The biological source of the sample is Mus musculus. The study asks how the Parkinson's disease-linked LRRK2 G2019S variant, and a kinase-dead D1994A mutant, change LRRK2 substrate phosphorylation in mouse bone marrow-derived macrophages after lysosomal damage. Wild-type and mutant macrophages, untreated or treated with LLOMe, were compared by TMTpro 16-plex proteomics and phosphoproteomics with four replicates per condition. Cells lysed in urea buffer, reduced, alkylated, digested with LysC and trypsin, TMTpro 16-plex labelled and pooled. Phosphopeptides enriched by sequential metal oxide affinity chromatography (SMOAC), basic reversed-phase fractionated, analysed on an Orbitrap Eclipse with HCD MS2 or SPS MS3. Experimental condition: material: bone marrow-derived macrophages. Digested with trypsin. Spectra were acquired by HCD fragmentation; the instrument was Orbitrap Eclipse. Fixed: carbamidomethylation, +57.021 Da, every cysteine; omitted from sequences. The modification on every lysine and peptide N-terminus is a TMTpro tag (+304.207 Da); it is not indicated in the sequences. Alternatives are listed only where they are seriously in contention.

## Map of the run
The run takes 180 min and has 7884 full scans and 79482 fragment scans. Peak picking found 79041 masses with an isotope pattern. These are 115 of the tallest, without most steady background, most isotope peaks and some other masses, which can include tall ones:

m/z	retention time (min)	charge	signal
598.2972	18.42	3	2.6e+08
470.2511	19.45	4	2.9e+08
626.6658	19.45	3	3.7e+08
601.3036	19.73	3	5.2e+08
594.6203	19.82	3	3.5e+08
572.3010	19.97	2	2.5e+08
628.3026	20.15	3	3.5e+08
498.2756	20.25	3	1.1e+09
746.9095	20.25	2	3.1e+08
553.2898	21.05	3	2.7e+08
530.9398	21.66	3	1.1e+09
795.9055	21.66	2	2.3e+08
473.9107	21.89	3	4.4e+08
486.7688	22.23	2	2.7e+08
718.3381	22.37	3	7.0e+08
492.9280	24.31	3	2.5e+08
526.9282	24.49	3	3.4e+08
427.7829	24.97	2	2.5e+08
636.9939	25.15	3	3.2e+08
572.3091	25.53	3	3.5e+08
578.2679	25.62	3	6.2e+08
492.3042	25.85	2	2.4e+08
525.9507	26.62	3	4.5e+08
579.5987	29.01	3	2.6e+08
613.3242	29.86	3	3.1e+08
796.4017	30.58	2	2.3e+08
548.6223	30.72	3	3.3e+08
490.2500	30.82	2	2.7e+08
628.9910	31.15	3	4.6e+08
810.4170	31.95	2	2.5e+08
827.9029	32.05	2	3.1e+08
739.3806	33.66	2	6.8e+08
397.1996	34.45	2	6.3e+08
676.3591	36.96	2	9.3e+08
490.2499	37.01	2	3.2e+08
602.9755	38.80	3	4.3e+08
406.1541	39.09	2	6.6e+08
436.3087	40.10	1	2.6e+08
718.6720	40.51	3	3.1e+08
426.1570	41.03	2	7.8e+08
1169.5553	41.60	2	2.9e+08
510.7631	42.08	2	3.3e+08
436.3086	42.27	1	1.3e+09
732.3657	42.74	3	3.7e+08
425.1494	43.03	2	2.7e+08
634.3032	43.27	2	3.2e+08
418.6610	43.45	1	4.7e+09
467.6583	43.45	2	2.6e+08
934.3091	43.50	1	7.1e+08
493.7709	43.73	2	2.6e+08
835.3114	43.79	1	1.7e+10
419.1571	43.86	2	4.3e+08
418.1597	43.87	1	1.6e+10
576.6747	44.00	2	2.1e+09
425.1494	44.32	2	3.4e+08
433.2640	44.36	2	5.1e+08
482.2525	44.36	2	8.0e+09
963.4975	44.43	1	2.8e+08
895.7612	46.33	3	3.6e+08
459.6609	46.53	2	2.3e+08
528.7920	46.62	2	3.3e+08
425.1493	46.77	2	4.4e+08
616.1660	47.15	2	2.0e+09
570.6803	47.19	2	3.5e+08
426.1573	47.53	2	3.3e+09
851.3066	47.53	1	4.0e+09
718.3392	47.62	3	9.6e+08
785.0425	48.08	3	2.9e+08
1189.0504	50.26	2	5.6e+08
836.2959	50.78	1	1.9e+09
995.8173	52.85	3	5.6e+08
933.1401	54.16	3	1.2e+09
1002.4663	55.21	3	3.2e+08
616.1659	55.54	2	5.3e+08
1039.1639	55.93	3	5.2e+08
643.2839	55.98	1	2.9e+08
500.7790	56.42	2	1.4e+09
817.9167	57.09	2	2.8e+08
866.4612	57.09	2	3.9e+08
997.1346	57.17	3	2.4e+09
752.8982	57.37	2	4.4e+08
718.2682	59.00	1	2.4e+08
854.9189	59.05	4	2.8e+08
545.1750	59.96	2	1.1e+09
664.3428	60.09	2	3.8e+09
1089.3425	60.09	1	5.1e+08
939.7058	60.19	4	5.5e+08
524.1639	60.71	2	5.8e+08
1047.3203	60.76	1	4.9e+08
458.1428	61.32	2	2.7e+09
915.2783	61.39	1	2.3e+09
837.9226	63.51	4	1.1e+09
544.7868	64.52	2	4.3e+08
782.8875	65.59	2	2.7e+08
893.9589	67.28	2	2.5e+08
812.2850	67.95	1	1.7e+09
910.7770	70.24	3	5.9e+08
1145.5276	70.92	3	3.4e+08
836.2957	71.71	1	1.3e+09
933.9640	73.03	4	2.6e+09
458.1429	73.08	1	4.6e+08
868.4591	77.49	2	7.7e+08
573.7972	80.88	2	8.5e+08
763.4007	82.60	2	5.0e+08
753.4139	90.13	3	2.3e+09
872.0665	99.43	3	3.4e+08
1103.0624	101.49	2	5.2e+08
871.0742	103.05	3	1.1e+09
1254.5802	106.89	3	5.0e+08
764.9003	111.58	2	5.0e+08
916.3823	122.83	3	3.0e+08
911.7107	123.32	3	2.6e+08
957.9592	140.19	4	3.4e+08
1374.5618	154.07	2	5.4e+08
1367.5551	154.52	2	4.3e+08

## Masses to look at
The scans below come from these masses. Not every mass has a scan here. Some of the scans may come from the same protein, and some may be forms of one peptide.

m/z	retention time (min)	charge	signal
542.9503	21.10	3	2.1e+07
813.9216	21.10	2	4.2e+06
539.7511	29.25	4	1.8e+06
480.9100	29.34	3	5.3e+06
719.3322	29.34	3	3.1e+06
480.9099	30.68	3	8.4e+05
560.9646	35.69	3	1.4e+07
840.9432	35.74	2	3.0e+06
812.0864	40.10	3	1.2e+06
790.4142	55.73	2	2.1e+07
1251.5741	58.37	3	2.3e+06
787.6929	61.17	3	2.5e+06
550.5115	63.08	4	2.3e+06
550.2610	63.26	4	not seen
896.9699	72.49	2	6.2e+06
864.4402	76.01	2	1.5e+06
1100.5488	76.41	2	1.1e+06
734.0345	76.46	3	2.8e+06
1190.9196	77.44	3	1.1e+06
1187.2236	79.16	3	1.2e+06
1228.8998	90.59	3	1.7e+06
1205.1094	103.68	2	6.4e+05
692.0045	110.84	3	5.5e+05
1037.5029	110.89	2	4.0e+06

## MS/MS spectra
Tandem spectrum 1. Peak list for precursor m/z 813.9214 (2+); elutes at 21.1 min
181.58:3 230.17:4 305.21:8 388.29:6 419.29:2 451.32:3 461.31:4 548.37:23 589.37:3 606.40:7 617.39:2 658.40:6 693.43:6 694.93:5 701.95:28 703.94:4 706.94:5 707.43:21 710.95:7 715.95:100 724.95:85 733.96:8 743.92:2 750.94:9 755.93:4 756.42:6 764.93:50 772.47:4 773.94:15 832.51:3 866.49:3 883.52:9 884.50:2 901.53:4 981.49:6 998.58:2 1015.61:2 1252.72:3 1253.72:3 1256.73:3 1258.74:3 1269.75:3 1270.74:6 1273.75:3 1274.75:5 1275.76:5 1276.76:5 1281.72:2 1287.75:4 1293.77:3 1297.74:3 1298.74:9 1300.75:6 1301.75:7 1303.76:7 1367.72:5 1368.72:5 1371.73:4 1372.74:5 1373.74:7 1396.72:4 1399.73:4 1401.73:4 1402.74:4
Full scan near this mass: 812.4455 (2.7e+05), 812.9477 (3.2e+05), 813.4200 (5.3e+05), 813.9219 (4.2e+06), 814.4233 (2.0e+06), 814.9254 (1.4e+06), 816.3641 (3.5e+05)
Best hit: RQS[Phospho]RS[Phospho]PK [almost certain]
Peak annotations:
parent-98(2+) 764.93
y2 548.37
whole tag 305.21
b5-98 981.49
b3-98 658.40
b1 461.31
y1 451.32
b2 589.37
y3-98 617.39

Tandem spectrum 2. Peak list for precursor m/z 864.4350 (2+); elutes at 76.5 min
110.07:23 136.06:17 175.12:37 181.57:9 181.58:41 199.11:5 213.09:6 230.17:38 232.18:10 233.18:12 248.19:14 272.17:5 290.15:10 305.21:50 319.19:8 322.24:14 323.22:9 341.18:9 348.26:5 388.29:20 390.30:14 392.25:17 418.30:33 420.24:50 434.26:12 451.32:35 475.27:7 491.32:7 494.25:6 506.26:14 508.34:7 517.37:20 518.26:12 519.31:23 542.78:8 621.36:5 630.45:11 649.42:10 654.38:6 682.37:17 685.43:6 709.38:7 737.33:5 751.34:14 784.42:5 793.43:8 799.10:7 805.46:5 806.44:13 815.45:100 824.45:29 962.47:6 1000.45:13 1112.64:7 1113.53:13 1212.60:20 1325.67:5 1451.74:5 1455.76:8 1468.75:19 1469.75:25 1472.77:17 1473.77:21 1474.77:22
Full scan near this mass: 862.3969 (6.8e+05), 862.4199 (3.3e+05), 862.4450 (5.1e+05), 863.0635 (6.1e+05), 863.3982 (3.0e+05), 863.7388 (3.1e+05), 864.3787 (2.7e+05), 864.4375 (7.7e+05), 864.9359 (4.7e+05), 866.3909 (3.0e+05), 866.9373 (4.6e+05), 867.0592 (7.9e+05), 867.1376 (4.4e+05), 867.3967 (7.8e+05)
Best hit: LVINGGNGT[Phospho]VEDR [almost certain]
Peak annotations:
parent-98(2+) 815.45
whole tag 305.21
y1 175.12
b1 418.30
b2 517.37
y12-98 1212.60
a1 390.30
y10-98 1000.45
y11-98 1113.53
y4 518.26
b3 630.45
y2 290.15
b9-98 1112.64

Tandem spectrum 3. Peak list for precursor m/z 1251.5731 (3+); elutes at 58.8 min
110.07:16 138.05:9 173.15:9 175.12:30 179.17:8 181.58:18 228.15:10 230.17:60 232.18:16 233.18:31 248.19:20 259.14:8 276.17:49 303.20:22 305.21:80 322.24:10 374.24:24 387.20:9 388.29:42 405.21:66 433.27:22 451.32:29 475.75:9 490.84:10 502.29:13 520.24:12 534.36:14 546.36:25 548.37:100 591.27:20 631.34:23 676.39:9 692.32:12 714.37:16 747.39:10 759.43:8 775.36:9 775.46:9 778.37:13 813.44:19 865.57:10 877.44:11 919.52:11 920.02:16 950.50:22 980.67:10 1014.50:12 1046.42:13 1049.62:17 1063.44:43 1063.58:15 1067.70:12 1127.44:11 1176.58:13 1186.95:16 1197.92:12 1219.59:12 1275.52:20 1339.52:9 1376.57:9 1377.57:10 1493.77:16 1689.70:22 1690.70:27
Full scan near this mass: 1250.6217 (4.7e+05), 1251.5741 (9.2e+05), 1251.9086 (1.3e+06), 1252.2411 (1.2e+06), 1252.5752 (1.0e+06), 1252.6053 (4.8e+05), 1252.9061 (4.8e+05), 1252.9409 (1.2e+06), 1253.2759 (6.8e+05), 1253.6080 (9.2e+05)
Best hit: S[Phospho]QEM[Oxidation]VHLVNKEPSETPDQCM[Oxidation]TADETR [almost certain]
Peak annotations:
whole tag 305.21
y3 405.21
y2 276.17
y9-64 1063.44
y1 175.12
y15-64+i 1690.70
b3-98 631.34
y15-64 1689.70
y11-64 1275.52
y5 591.27
H immonium 110.07
b2-98 502.29
b4-98 778.37
y4 520.24
b6-98 1014.50
y6 692.32
b5-98 877.44
y9 1127.44
y12-64+i 1377.57
y12-64 1376.57
y7-64 775.36
NKE internal 676.39
y3-18 387.20
VNKE internal 775.46
y11 1339.52
y2-17 259.14

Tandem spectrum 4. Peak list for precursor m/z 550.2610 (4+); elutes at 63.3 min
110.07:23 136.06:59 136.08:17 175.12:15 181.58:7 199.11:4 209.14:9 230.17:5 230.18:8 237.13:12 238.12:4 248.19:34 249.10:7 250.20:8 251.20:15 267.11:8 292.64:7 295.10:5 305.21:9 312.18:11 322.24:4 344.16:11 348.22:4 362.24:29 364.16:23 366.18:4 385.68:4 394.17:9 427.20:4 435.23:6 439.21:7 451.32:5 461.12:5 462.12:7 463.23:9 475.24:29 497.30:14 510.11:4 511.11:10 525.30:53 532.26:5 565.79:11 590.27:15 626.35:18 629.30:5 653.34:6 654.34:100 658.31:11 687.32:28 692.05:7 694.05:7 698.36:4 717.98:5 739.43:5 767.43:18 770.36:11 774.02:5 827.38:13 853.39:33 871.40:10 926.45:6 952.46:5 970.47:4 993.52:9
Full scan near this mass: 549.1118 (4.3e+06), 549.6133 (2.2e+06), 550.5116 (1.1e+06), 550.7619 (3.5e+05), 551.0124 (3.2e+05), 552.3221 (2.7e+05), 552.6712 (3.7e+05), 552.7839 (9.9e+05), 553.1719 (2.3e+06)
Best hit: GYELPEHVTT[Phospho]PDYHR [almost certain]
Peak annotations:
b3 654.34
b2 525.30
b12-18(2+) 853.39
y3 475.24
b1 362.24
y5 687.32
PEH internal 364.16
H immonium 110.07
a3 626.35
b4 767.43
Y immonium 136.08
y4 590.27
y1 175.12
a2 497.30
HV internal 237.13
y2 312.18
y5(2+) 344.16
b7(2+) 565.79
y6-98 770.36
y7-98 871.40
HV-28 internal 209.14
whole tag 305.21
b6 993.52
PEHV internal 463.23
EH internal 267.11
EH-18 internal 249.10
a4 739.43
y6-98(2+) 385.68
y8-98 970.47
y3(2+) 238.12
EHV internal 366.18

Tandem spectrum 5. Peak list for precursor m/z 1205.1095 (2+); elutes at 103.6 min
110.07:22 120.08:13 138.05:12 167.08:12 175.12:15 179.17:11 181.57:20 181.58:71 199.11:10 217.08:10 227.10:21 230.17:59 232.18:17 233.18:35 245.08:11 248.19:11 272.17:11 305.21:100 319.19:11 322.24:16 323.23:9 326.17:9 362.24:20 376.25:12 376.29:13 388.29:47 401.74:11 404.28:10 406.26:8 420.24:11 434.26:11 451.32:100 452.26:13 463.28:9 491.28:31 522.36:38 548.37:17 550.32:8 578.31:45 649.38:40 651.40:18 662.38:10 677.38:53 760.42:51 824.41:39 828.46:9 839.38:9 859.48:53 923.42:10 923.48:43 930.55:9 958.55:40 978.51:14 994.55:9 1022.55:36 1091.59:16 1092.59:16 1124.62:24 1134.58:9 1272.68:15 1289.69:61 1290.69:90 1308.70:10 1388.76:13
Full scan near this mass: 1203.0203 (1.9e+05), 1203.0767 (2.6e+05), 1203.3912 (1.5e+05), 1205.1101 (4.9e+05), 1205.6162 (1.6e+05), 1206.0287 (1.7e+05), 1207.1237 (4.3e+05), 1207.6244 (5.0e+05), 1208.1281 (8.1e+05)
Best hit: GESVM[Oxidation]VVPTLS[Phospho]EEEAK [almost certain]
Peak annotations:
y1 451.32
whole tag 305.21
y9-98+i 1290.69
y9-98 1289.69
b6-64 859.48
b4 677.38
b5-64 760.42
b3 578.31
b6 923.48
b7-64 958.55
a4 649.38
b5 824.41
y2 522.36
b7 1022.55
b2 491.28
b1 362.24
y3 651.40
y7-98+i 1092.59
y7-98 1091.59
y6-98 978.51
y10-98 1388.76
a7 994.55
a2 463.28
a3 550.32

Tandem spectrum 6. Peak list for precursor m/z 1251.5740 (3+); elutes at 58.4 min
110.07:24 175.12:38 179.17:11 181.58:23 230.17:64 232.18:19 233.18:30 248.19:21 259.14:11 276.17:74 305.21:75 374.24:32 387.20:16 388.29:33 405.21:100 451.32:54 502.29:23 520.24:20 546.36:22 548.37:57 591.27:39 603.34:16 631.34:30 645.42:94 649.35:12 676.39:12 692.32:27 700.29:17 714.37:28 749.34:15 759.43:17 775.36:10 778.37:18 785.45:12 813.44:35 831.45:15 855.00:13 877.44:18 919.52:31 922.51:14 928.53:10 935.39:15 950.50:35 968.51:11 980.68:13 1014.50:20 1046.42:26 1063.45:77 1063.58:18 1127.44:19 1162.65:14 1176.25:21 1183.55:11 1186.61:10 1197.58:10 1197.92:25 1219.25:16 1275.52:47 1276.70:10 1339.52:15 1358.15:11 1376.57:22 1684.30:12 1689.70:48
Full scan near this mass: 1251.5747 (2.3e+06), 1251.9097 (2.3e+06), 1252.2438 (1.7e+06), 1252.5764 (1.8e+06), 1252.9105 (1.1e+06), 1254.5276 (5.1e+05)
Same precursor as scan 3 and at about the same time. Shared peaks include scan 3's y1, y2, y3, y4, y5, y6, y9 and y11.
Best hit: S[Phospho]QEM[Oxidation]VHLVNKEPSETPDQCM[Oxidation]TADETR [almost certain]
Peak annotations:
y3 405.21
y9-64 1063.45
whole tag 305.21
y2 276.17
y15-64 1689.70
y11-64 1275.52
y5 591.27
y1 175.12
b3-98 631.34
y6 692.32
H immonium 110.07
b2-98 502.29
y12-64 1376.57
b6-98 1014.50
y4 520.24
y9 1127.44
b4-98 778.37
b5-98 877.44
y3-18 387.20
y11 1339.52
y8-64 935.39
NKE internal 676.39
y2-17 259.14
y7-64 775.36

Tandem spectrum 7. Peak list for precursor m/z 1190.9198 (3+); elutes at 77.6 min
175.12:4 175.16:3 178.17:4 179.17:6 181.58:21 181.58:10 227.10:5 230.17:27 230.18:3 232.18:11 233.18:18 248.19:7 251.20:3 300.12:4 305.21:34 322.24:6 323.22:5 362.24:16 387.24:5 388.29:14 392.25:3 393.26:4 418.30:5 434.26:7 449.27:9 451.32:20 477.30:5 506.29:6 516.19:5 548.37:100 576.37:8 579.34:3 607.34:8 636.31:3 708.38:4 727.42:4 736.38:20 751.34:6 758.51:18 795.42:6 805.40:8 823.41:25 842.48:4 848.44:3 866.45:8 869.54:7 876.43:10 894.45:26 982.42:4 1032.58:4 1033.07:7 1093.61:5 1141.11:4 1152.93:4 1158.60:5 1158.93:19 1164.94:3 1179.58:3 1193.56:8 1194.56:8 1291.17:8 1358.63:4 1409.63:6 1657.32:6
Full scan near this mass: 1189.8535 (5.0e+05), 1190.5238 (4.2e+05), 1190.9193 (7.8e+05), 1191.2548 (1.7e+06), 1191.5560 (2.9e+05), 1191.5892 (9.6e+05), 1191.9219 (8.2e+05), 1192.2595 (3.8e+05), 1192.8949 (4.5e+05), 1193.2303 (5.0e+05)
Best hit: GSGTESAPSDTDAS[Phospho]LEVERQGPEQPLPK [highly likely]
Peak annotations:
y2 548.37
whole tag 305.21
b7 894.45
b6 823.41
b5 736.38
y1 451.32
y4 758.51
b1 362.24
b7-18 876.43
b2 449.27
b4 607.34
a7 866.45
b10+i 1194.56
b6-18 805.40
b10 1193.56
y5-17 869.54
y16-98(2+)+i 1033.07
b12 1409.63
a6 795.42
b3 506.29
PSDTD internal 516.19
PE internal 227.10
a5 708.38
y16-98(2+) 1032.58
PSD internal 300.12
y10(2+) 727.42
a4 579.34

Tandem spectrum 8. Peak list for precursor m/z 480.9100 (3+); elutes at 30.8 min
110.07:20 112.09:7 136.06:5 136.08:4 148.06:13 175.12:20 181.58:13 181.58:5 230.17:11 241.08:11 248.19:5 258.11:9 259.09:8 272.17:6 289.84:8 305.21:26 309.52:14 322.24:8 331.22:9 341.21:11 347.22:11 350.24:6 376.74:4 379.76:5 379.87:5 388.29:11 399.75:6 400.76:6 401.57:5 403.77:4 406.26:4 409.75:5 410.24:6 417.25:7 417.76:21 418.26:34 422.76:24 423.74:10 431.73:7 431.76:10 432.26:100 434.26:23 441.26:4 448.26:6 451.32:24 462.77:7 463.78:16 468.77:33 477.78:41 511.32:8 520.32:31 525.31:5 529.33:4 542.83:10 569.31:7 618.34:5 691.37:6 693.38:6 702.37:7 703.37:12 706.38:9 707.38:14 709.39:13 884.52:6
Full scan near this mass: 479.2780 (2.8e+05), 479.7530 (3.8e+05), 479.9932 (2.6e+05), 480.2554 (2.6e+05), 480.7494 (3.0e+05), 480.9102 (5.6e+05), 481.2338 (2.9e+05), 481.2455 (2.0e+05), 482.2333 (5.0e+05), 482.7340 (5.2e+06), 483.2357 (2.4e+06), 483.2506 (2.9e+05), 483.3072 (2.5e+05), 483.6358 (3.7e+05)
Best hit: SLRHS[Phospho]SIQE [highly likely]; alternatively SLRHSS[Phospho]IQE [less likely]
The peaks do not settle the modification site.
Peak annotations, taking the likeliest candidate:
b6-98(2+) 477.78
whole tag 305.21
b5-98(2+) 434.26
H immonium 110.07
y1 148.06
y2-18 258.11
b3(2+) 331.22
y2-17 259.09
R-17 immonium 112.09
parent-98(3+) 448.26
b4(2+) 399.75

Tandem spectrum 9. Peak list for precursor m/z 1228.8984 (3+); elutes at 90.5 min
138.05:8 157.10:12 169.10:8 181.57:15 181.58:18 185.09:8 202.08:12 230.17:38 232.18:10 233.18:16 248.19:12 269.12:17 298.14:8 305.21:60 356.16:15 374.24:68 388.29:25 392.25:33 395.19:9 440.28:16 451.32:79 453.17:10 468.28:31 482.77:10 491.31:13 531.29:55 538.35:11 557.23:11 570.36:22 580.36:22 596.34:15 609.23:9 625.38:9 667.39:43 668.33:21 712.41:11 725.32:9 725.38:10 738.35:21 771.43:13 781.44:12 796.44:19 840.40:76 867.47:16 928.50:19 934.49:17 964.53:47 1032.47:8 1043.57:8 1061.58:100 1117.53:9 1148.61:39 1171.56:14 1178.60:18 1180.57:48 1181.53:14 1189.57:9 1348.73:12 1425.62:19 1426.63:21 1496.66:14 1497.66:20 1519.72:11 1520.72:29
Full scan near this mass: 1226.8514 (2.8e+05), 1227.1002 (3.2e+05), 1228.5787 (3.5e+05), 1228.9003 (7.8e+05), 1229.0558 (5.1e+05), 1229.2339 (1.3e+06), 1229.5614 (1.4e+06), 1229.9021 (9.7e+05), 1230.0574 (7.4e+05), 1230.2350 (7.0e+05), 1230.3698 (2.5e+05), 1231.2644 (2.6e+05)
Best hit: S[Phospho]PVSNYSECDAPGNSNSSVSISPPAESEK [almost certain]
Peak annotations:
y7 1061.58
y1 451.32
whole tag 305.21
y7(2+) 531.29
y6 964.53
y3 667.39
y8 1148.61
b3-98 570.36
y2 580.36
b10-98+i 1426.63
b3 668.33
b11-98+i 1497.66
b10-98 1425.62
y4 796.44
PGN internal 269.12
b6-98 934.49
y5 867.47
PGNS internal 356.16
b11-98 1496.66
b5-98 771.43
y10 1348.73
PGNSNS internal 557.23
y6(2+) 482.77
PPAE internal 395.19
b6 1032.47
y7-18 1043.57
PAE internal 298.14

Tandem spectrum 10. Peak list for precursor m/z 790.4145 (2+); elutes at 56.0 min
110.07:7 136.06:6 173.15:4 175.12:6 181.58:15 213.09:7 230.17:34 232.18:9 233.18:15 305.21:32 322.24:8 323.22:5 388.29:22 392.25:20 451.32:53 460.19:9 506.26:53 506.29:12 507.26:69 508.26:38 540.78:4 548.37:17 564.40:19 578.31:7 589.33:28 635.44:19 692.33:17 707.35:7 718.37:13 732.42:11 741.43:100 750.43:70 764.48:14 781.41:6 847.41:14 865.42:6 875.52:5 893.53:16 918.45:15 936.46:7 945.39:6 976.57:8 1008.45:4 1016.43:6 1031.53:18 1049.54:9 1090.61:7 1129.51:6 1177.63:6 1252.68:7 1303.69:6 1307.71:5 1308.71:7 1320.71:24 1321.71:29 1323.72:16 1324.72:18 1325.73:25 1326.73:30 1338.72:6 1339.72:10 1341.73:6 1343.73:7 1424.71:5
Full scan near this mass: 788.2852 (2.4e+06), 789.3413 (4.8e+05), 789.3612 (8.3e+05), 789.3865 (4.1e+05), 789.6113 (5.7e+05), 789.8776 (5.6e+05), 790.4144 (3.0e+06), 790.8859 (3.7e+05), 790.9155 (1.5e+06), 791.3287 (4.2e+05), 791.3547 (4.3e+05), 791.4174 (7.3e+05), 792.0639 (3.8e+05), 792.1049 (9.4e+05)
Best hit: SNT[Phospho]EEALK [almost certain]
Peak annotations:
parent-98(2+) 741.43
y1 451.32
whole tag 305.21
b3-98 589.33
b1 392.25
y2 564.40
y3 635.44
b7-98 1031.53
y5 893.53
b6-98 918.45
y4 764.48
b5-98 847.41
b4-98 718.37
b2 506.29
y6-98 976.57
y7-98 1090.61
parent-18(2+) 781.41
b5 945.39
b7 1129.51
b6 1016.43
y5-18 875.52

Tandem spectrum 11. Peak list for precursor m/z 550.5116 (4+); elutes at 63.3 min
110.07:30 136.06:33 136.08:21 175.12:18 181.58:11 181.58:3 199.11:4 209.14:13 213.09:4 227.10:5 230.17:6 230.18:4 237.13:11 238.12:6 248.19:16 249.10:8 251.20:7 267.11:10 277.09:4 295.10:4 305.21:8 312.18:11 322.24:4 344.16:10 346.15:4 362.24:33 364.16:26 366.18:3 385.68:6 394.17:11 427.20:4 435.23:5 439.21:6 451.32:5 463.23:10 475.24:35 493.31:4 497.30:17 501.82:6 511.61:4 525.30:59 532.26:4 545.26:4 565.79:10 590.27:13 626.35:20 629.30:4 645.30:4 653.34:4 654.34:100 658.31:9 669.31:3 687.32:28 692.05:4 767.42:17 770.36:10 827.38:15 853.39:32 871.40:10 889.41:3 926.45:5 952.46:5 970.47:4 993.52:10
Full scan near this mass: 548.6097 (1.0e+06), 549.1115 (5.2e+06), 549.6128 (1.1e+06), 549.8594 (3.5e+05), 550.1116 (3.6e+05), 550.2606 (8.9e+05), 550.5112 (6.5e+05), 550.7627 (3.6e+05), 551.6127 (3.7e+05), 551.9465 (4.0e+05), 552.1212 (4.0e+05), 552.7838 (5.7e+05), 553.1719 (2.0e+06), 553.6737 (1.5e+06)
Best hit: GYELPEHVTT[Phospho]PDYHR with an M+1 precursor [almost certain]
Peak annotations:
b3 654.34
b2 525.30
y3 475.24
b1 362.24
b12-18(2+) 853.39
H immonium 110.07
y5 687.32
PEH internal 364.16
Y immonium 136.08
a3 626.35
y1 175.12
b4 767.42
a2 497.30
HV-28 internal 209.14
y4 590.27
y2 312.18
HV internal 237.13
b6 993.52
b7(2+) 565.79
PEHV internal 463.23
y5(2+) 344.16
y6-98 770.36
EH internal 267.11
y7-98 871.40
whole tag 305.21
EH-18 internal 249.10
y6-98(2+) 385.68
y3(2+) 238.12
PE internal 227.10
y8-98 970.47
PE-28 internal 199.11
PEH-18 internal 346.15
PD internal 213.09
EHV internal 366.18
y5-18 669.31

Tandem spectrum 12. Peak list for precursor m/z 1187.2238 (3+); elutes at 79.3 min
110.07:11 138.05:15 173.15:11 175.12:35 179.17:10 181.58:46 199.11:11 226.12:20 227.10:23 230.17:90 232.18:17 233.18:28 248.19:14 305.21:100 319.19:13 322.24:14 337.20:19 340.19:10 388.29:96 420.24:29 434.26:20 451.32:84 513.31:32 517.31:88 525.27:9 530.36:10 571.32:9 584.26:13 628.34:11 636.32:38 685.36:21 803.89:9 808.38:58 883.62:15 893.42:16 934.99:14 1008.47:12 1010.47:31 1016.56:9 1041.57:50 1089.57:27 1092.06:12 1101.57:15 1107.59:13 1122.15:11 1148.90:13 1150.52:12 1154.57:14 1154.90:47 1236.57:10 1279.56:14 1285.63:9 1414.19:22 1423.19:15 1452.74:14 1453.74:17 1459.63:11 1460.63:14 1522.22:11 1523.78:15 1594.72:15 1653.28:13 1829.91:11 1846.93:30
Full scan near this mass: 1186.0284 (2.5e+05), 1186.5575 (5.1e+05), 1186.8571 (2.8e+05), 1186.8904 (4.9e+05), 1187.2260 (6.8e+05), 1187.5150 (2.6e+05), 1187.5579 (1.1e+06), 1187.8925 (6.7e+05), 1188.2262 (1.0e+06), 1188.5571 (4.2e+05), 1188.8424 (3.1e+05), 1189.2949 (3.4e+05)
Best hit: DTDAGEGAEEPRT[Phospho]PPEAPQGEPQALDTLQR [highly likely]
Peak annotations:
whole tag 305.21
y4 517.31
b13-98(2+) 808.38
y9 1041.57
parent-98(3+)+i 1154.90
b3 636.32
y1 175.12
y17 1846.93
b1 420.24
y13+i 1453.74
b6 893.42
y14 1523.78
parent-98(3+) 1154.57
y13 1452.74
b10 1279.56
y20-98(2+) 1092.06
b9 1150.52
y17-17 1829.91
PQALD internal 525.27

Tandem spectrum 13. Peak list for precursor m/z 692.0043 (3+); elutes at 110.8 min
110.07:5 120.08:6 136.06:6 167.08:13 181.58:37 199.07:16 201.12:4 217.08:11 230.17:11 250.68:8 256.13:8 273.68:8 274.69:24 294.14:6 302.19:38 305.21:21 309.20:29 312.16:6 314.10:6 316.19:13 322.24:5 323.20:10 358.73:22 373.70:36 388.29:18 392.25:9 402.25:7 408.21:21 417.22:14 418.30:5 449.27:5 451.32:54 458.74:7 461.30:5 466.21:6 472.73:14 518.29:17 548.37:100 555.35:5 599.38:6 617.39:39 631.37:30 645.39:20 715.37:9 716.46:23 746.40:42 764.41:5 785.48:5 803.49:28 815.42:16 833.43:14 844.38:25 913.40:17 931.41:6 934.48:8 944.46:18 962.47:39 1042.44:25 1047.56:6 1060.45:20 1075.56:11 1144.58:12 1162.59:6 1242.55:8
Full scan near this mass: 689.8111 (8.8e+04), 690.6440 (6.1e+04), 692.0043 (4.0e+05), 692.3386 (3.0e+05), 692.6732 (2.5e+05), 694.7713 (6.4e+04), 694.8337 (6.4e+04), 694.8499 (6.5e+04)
Best hit: SGS[Phospho]LDSELSVS[Phospho]PK [almost certain]
Peak annotations:
y2 548.37
y1 451.32
b5-98 746.40
b7-98 962.47
y3-98 617.39
b4-98 631.37
y3-98(2+) 309.20
y5-98 803.49
b7-18 1042.44
b5 844.38
y2(2+) 274.69
y4-98 716.46
y4-98(2+) 358.73
whole tag 305.21
b7 1060.45
b6-18 913.40
b3-98 518.29
SE-18 internal 199.07
b6-98 833.43
SE internal 217.08
b8-98 1075.56
y3 715.37
b1 392.25
b9-18 1242.55
y5-98(2+) 402.25
b6 931.41
b9-98 1162.59
b2 449.27
LS internal 201.12

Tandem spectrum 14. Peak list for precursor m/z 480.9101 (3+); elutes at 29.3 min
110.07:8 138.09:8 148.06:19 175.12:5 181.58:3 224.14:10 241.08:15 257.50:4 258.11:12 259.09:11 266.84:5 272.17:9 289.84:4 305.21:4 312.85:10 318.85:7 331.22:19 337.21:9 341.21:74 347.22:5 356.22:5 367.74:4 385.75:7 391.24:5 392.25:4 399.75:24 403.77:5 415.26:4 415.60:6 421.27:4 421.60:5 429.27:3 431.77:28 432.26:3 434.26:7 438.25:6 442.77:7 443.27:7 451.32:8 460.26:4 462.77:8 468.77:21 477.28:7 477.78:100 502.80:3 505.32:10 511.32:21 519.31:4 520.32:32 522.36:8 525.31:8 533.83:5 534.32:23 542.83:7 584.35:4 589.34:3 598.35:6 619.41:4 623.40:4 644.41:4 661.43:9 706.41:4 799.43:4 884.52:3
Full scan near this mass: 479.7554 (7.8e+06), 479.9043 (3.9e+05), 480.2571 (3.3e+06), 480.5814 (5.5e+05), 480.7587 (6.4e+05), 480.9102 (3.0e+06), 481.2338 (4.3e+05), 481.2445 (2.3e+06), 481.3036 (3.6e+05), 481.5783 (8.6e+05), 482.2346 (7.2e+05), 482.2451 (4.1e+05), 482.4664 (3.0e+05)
Same precursor as scan 8. A modification may sit on another residue here, which would move the fragments between the two sites. Shared peaks include scan 8's b3(2+), b4(2+) and y1.
Best hit: SLRHSS[Phospho]IQE [more likely than not]; alternatively SLRHS[Phospho]SIQE [less likely]
The peaks do not settle the modification site.
Peak annotations, taking the likeliest candidate:
b6-98(2+) 477.78
b4(2+) 399.75
b7-98(2+) 534.32
b3(2+) 331.22
y1 148.06
y2-18 258.11
y2-17 259.09
b3 661.43
H immonium 110.07
b5(2+) 443.27
b5-18(2+) 434.26
b8-98(2+) 598.35
b4-17(2+) 391.24
b1 392.25
b3-17 644.41
whole tag 305.21

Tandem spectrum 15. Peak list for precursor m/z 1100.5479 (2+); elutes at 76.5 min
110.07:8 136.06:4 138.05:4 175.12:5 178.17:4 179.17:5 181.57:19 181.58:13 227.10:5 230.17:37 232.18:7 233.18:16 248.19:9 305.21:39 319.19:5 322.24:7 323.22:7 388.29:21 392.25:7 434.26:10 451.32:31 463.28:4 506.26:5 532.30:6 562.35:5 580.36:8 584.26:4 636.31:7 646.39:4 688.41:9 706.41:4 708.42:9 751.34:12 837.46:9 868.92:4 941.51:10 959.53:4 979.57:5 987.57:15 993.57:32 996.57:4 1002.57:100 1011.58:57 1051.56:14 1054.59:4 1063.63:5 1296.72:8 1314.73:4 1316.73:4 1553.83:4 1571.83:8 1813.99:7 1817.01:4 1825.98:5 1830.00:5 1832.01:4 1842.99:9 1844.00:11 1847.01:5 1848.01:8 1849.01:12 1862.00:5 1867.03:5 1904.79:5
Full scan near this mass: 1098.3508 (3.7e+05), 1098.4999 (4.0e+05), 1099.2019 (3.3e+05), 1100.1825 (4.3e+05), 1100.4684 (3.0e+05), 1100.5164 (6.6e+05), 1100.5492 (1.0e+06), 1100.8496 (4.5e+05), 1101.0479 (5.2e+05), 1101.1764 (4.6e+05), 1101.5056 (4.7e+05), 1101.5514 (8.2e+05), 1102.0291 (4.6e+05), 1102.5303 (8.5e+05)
Best hit: SAS[Phospho]RPSS[Phospho]LIEQEK [about even]; alternatively SAS[Phospho]RPS[Phospho]SLIEQEK [less likely]; alternatively SASRPS[Phospho]S[Phospho]LIEQEK [less likely]
The peaks do not settle the modification site.
Peak annotations, taking the likeliest candidate:
whole tag 305.21
y1 451.32
parent-98(2+) 1051.56
y4 837.46
y3 708.42
b4-98 688.41
y2 580.36
b1 392.25
b3-98 532.30
y2-18 562.35
y6 1063.63
y9-98 1316.73
b2 463.28

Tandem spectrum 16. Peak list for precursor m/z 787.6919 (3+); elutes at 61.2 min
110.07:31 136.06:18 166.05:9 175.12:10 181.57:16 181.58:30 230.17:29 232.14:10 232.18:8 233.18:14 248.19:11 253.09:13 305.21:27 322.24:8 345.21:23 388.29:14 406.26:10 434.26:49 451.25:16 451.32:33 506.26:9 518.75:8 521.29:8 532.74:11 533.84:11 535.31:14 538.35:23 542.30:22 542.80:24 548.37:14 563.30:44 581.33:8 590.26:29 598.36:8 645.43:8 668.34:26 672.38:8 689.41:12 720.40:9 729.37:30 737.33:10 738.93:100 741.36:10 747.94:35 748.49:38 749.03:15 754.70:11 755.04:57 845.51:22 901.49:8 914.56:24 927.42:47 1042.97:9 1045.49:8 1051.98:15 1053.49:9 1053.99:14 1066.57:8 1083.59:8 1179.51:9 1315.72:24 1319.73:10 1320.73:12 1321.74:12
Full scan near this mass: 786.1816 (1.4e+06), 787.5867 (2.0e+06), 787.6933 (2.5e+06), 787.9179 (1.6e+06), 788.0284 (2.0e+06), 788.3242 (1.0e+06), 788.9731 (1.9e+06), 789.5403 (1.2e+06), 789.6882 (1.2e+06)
Best hit: EFCADHDIS[Phospho]PDTSLRGR with an M+1 precursor [almost certain]
Peak annotations:
parent-98(3+)+i 755.04
b1 434.26
b5 927.42
H immonium 110.07
b7(2+) 590.26
whole tag 305.21
y12-98(2+) 668.34
y10-98(2+)+i 542.80
y6(2+) 345.21
y10-98(2+) 542.30
y8(2+) 451.25
y6 689.41
parent-98(3+) 754.70
b6(2+) 532.74
y2 232.14
b3 741.36
a1 406.26
y1 175.12
b7 1179.51
y10-98 1083.59
y6-17 672.38
b2 581.33
y8 901.49

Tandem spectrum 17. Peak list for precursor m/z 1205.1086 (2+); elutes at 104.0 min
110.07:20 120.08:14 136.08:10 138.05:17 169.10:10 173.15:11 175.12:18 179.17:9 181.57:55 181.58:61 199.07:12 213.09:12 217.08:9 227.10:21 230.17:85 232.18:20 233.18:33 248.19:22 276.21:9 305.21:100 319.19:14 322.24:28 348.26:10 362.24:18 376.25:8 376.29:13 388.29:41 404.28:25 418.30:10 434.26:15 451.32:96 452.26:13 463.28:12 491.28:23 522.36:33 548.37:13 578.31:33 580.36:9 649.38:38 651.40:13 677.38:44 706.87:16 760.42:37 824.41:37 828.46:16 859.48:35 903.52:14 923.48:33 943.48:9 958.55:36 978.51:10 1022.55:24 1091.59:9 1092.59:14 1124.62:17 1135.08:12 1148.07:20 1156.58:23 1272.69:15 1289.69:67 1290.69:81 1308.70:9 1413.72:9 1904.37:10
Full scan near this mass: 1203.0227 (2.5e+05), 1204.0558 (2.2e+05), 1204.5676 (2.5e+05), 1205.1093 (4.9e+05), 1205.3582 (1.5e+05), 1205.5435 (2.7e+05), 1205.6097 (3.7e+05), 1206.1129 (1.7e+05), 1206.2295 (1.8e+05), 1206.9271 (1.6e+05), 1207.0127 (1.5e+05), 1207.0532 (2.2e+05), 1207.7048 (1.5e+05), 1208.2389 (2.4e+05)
Same precursor as scan 5 and at about the same time. The peaks in common include that scan's b3, b4, b5, b6, b7, y1, y2 and y3.
Best hit: GESVM[Oxidation]VVPTLS[Phospho]EEEAK [highly likely]
Peak annotations:
whole tag 305.21
y1 451.32
y9-98+i 1290.69
y9-98 1289.69
b4 677.38
a4 649.38
b5-64 760.42
b5 824.41
b7-64 958.55
b6-64 859.48
y2 522.36
b6 923.48
b3 578.31
b7 1022.55
b2 491.28
b1 362.24
y3 651.40
a2 463.28
y6-98 978.51
y7-98 1091.59

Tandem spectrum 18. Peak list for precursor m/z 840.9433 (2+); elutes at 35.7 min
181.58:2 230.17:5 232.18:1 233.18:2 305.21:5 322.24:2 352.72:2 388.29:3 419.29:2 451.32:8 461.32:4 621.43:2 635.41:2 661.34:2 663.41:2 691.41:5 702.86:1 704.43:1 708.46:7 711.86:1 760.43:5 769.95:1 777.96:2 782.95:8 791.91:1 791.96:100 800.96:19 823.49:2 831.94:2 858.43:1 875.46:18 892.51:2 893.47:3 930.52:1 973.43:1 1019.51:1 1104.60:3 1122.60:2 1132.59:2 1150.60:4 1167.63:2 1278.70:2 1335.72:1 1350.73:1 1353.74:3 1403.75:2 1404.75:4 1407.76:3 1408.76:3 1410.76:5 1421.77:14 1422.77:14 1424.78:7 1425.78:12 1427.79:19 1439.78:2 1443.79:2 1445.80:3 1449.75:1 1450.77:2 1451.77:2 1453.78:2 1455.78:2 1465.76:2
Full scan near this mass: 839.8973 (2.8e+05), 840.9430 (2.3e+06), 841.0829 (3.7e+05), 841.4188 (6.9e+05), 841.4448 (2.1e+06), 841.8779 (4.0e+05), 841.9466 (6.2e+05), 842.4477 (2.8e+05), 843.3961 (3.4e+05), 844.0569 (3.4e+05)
Best hit: RTES[Phospho]DSGLK [almost certain]
Peak annotations:
parent-98(2+) 791.96
b5-98 875.46
y1 451.32
y4 708.46
b3 691.41
whole tag 305.21
b4-98 760.43
b1 461.32
y8-98 1122.60
b8-98 1132.59
y5 823.49
y6-98 892.51
a3 663.41
parent-18(2+) 831.94
y3 621.43
b5 973.43
b7-98 1019.51

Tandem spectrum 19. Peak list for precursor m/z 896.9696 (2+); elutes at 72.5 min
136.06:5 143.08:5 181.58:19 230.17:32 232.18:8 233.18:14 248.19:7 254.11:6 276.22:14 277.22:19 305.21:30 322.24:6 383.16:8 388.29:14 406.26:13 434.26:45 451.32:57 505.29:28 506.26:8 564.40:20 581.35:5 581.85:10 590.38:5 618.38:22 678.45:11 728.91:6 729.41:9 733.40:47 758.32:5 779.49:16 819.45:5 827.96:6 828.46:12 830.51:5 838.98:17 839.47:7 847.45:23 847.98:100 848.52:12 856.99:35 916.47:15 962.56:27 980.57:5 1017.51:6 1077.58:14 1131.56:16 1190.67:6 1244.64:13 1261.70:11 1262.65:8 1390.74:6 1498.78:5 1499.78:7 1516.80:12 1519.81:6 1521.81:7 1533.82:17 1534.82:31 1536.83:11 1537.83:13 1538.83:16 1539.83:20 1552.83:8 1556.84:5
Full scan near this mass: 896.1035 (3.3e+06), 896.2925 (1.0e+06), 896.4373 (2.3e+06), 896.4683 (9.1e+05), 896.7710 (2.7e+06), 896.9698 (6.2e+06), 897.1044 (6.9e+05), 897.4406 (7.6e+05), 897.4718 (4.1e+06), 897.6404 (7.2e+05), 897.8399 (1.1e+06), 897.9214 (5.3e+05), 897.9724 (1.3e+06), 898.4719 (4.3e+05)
Best hit: EALDNS[Phospho]TNLK [almost certain]
Peak annotations:
parent-98(2+) 847.98
y1 451.32
b4 733.40
b1 434.26
whole tag 305.21
b2 505.29
y6-98 962.56
b5 847.45
b3 618.38
y2 564.40
b8-98 1131.56
y4 779.49
b6-98 916.47
y7-98 1077.58
b9-98 1244.64
a1 406.26
y5-98 848.52
y3 678.45
y9-98 1261.70
y8-98 1190.67
b7-98 1017.51
a5 819.45
a3 590.38

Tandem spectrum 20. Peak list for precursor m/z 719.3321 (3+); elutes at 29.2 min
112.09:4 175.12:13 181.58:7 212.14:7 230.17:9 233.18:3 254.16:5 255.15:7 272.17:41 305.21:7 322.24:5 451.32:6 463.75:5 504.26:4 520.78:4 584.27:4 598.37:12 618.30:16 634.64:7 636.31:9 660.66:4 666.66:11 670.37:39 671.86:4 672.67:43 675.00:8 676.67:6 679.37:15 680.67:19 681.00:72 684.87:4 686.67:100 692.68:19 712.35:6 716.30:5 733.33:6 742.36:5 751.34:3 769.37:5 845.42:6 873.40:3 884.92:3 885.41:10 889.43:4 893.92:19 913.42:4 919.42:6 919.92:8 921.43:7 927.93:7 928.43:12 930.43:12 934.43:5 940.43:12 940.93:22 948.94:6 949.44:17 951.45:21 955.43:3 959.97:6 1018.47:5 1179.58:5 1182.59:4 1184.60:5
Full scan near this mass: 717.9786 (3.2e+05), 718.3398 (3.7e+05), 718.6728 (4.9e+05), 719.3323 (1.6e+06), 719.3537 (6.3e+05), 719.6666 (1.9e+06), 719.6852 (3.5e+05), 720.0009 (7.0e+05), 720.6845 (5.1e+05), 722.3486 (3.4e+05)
Best hit: SSSFGRNERDNYS[Phospho]PR [almost certain]
Peak annotations:
parent-98(3+) 686.67
y2 272.17
b13-98(2+) 893.92
y5-98 618.30
y1 175.12
y2-17 255.15
whole tag 305.21
b10-17(2+) 712.35
y6-98 733.33
y8-98 1018.47
b11-17(2+) 769.37
b6(2+) 463.75
y2-18 254.16
y4-98 504.26
b7(2+) 520.78
R-17 immonium 112.09
y7-98 889.43

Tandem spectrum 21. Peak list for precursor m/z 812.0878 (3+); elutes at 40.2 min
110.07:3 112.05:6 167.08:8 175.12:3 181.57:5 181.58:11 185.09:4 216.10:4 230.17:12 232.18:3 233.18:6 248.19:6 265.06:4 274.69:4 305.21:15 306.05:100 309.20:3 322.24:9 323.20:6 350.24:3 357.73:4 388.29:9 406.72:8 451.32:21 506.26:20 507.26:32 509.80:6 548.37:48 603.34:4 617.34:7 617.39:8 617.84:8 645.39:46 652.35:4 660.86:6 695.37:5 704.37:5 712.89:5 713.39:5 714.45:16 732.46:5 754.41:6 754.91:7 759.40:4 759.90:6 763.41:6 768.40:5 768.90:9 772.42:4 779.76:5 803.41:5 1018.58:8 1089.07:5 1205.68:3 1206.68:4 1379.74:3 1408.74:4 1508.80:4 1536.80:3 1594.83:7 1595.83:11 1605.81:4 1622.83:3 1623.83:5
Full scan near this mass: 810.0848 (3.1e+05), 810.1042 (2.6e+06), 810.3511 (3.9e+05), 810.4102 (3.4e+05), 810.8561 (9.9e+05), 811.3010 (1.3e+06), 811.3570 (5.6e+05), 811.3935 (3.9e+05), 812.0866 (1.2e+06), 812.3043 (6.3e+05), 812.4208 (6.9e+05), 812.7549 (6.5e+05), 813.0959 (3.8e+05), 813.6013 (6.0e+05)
Best hit: RETVVESQSSQSPS[Phospho]PK [almost certain]
Peak annotations:
y2 548.37
y1 451.32
y4-98 714.45
whole tag 305.21
a12+i 1595.83
b11(2+)+i 768.90
y3-98 617.39
b6 1018.58
y4(2+) 406.72
b8(2+)+i 617.84
a12 1594.83
b8(2+) 617.34
b9(2+) 660.86
b6(2+) 509.80
b11-18(2+)+i 759.90
b11(2+) 768.40
b10-18(2+) 695.37
b12+i 1623.83
b12-17(2+) 803.41
b10(2+) 704.37
y2(2+) 274.69
y4-98(2+) 357.73
b12-17 1605.81
b11-18(2+) 759.40
y3-98(2+) 309.20
b12 1622.83

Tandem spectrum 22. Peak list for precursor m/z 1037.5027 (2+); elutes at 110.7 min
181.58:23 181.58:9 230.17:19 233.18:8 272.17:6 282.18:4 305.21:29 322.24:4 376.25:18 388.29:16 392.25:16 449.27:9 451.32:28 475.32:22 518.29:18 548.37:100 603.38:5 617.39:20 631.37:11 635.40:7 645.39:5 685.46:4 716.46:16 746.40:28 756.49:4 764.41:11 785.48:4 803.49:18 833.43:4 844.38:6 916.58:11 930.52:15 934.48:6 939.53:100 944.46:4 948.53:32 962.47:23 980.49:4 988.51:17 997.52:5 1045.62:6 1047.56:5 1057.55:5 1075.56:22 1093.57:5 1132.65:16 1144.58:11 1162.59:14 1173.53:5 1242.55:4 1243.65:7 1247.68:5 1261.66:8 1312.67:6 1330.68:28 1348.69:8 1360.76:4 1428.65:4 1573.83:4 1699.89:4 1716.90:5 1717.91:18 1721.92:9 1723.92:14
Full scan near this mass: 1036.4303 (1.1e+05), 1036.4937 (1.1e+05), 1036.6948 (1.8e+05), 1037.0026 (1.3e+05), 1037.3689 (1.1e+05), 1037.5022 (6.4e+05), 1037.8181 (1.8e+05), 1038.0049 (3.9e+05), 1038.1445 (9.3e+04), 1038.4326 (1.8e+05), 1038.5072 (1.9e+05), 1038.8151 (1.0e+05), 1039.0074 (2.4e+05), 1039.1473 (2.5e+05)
Same neutral mass as scan 13, at another charge and at about the same time. Recurring here: scan 13's b1, b2, b5, y1 and y2.
Best hit: SGS[Phospho]LDSELSVS[Phospho]PK [almost certain]
Peak annotations:
y2 548.37
whole tag 305.21
b5-98 746.40
y1 451.32
b7-98 962.47
b8-98 1075.56
y3-98 617.39
y5-98 803.49
b3-98 518.29
parent-98(2+) 988.51
y8-98 1132.65
b1 392.25
y4-98 716.46
b9-98 1162.59
y6-98 916.58
b4-98 631.37
b2 449.27
b10-98 1261.66
b5 844.38
y7-98 1045.62
b8 1173.53
y9-98 1247.68
y6-17 997.52
b6-98 833.43
b11-98 1428.65
b9-18 1242.55
y10-98 1360.76

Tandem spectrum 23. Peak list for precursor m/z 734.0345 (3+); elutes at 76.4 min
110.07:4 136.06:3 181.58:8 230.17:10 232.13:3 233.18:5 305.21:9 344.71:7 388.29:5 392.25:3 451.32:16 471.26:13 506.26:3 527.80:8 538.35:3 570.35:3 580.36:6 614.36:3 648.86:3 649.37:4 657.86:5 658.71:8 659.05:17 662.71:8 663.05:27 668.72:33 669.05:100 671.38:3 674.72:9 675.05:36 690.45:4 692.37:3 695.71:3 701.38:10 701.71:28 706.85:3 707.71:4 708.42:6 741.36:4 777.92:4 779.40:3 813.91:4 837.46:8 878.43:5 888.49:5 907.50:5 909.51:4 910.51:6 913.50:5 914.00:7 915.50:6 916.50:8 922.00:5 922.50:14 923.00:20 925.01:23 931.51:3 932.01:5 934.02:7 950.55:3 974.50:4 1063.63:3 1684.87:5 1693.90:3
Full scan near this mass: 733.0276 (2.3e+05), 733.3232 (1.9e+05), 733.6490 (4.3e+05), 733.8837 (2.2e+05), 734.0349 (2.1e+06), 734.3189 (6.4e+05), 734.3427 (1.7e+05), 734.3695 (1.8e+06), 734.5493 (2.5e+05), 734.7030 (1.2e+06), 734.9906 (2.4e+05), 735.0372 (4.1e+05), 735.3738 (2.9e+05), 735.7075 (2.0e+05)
Best hit: SAS[Phospho]RPSS[Phospho]LIEQEK [about even]; alternatively SAS[Phospho]RPS[Phospho]SLIEQEK [less likely]
The peaks do not settle the modification site.
Peak annotations, taking the likeliest candidate:
y1 451.32
parent-98(3+) 701.38
whole tag 305.21
y4 837.46
b4-98(2+) 344.71
y3 708.42
y2 580.36
y5 950.55
y6 1063.63
b1 392.25

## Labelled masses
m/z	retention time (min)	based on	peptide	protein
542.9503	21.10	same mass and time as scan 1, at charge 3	RQS[Phospho]RS[Phospho]PK	Scaf11
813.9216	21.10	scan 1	RQS[Phospho]RS[Phospho]PK	Scaf11
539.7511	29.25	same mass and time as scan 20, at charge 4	SSSFGRNERDNYS[Phospho]PR	Scaf11
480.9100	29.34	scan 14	SLRHSS[Phospho]IQE (site uncertain)	Irf4
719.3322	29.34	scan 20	SSSFGRNERDNYS[Phospho]PR	Scaf11
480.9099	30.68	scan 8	SLRHS[Phospho]SIQE (site uncertain)	Irf4
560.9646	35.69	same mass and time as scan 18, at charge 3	RTES[Phospho]DSGLK	Akap13
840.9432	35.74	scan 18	RTES[Phospho]DSGLK	Akap13
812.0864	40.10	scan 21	RETVVESQSSQSPS[Phospho]PK	Scaf11
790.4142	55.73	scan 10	SNT[Phospho]EEALK	Akap13
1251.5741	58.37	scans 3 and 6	S[Phospho]QEM[Oxidation]VHLVNKEPSETPDQCM[Oxidation]TADETR	Cd44
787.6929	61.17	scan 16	EFCADHDIS[Phospho]PDTSLRGR with an M+1 precursor	Scaf11
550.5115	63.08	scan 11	GYELPEHVTT[Phospho]PDYHR with an M+1 precursor	Irf4
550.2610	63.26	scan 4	GYELPEHVTT[Phospho]PDYHR	Irf4
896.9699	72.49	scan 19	EALDNS[Phospho]TNLK	Tecpr1
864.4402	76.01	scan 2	LVINGGNGT[Phospho]VEDR	Cd44
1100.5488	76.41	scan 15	SAS[Phospho]RPSS[Phospho]LIEQEK (site uncertain)	Akap13
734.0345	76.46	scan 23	SAS[Phospho]RPSS[Phospho]LIEQEK (only a guess)	Akap13, if the peptide is right
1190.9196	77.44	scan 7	GSGTESAPSDTDAS[Phospho]LEVERQGPEQPLPK	Tecpr1
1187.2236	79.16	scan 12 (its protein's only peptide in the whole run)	DTDAGEGAEEPRT[Phospho]PPEAPQGEPQALDTLQR	Nfkb2 (rests on one peptide)
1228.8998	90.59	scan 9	S[Phospho]PVSNYSECDAPGNSNSSVSISPPAESEK	Scaf11
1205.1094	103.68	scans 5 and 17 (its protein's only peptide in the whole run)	GESVM[Oxidation]VVPTLS[Phospho]EEEAK	Prdx6 (rests on one peptide)
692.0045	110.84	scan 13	SGS[Phospho]LDSELSVS[Phospho]PK	Akap13
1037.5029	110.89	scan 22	SGS[Phospho]LDSELSVS[Phospho]PK	Akap13

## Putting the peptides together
- Scans 1, 9, 16, 20 and 21: 5 peptides of MKIAA3013 protein (Scaf11, Q6ZPE9). These scans cover residues 363-391, 517-533, 873-888, 912-918 and 1003-1017 of its 1461 residues.
- Scans 2, 3 and 6: 2 peptides of CD44 antigen (Cd44, P15379). These scans cover residues 718-730 and 742-767 of its 778 residues.
- Scans 4, 8, 11 and 14: 2 peptides of Interferon regulatory factor 4 (Irf4, Q64287). These scans cover residues 427-450 of its 450 residues.
- Scans 7 and 19: 2 peptides of Tectonin beta-propeller repeat-containing protein 1 (Tecpr1, Q80VP0). These scans cover residues 405-442 of its 1166 residues.
- Scans 10, 13, 15, 18 and 22: 4 peptides of A-kinase anchor protein 13 (Akap13, E9Q394). These scans cover residues 2372-2379, 2459-2467, 2525-2537 and 2682-2694 of its 2776 residues. Scan 23 may belong here too.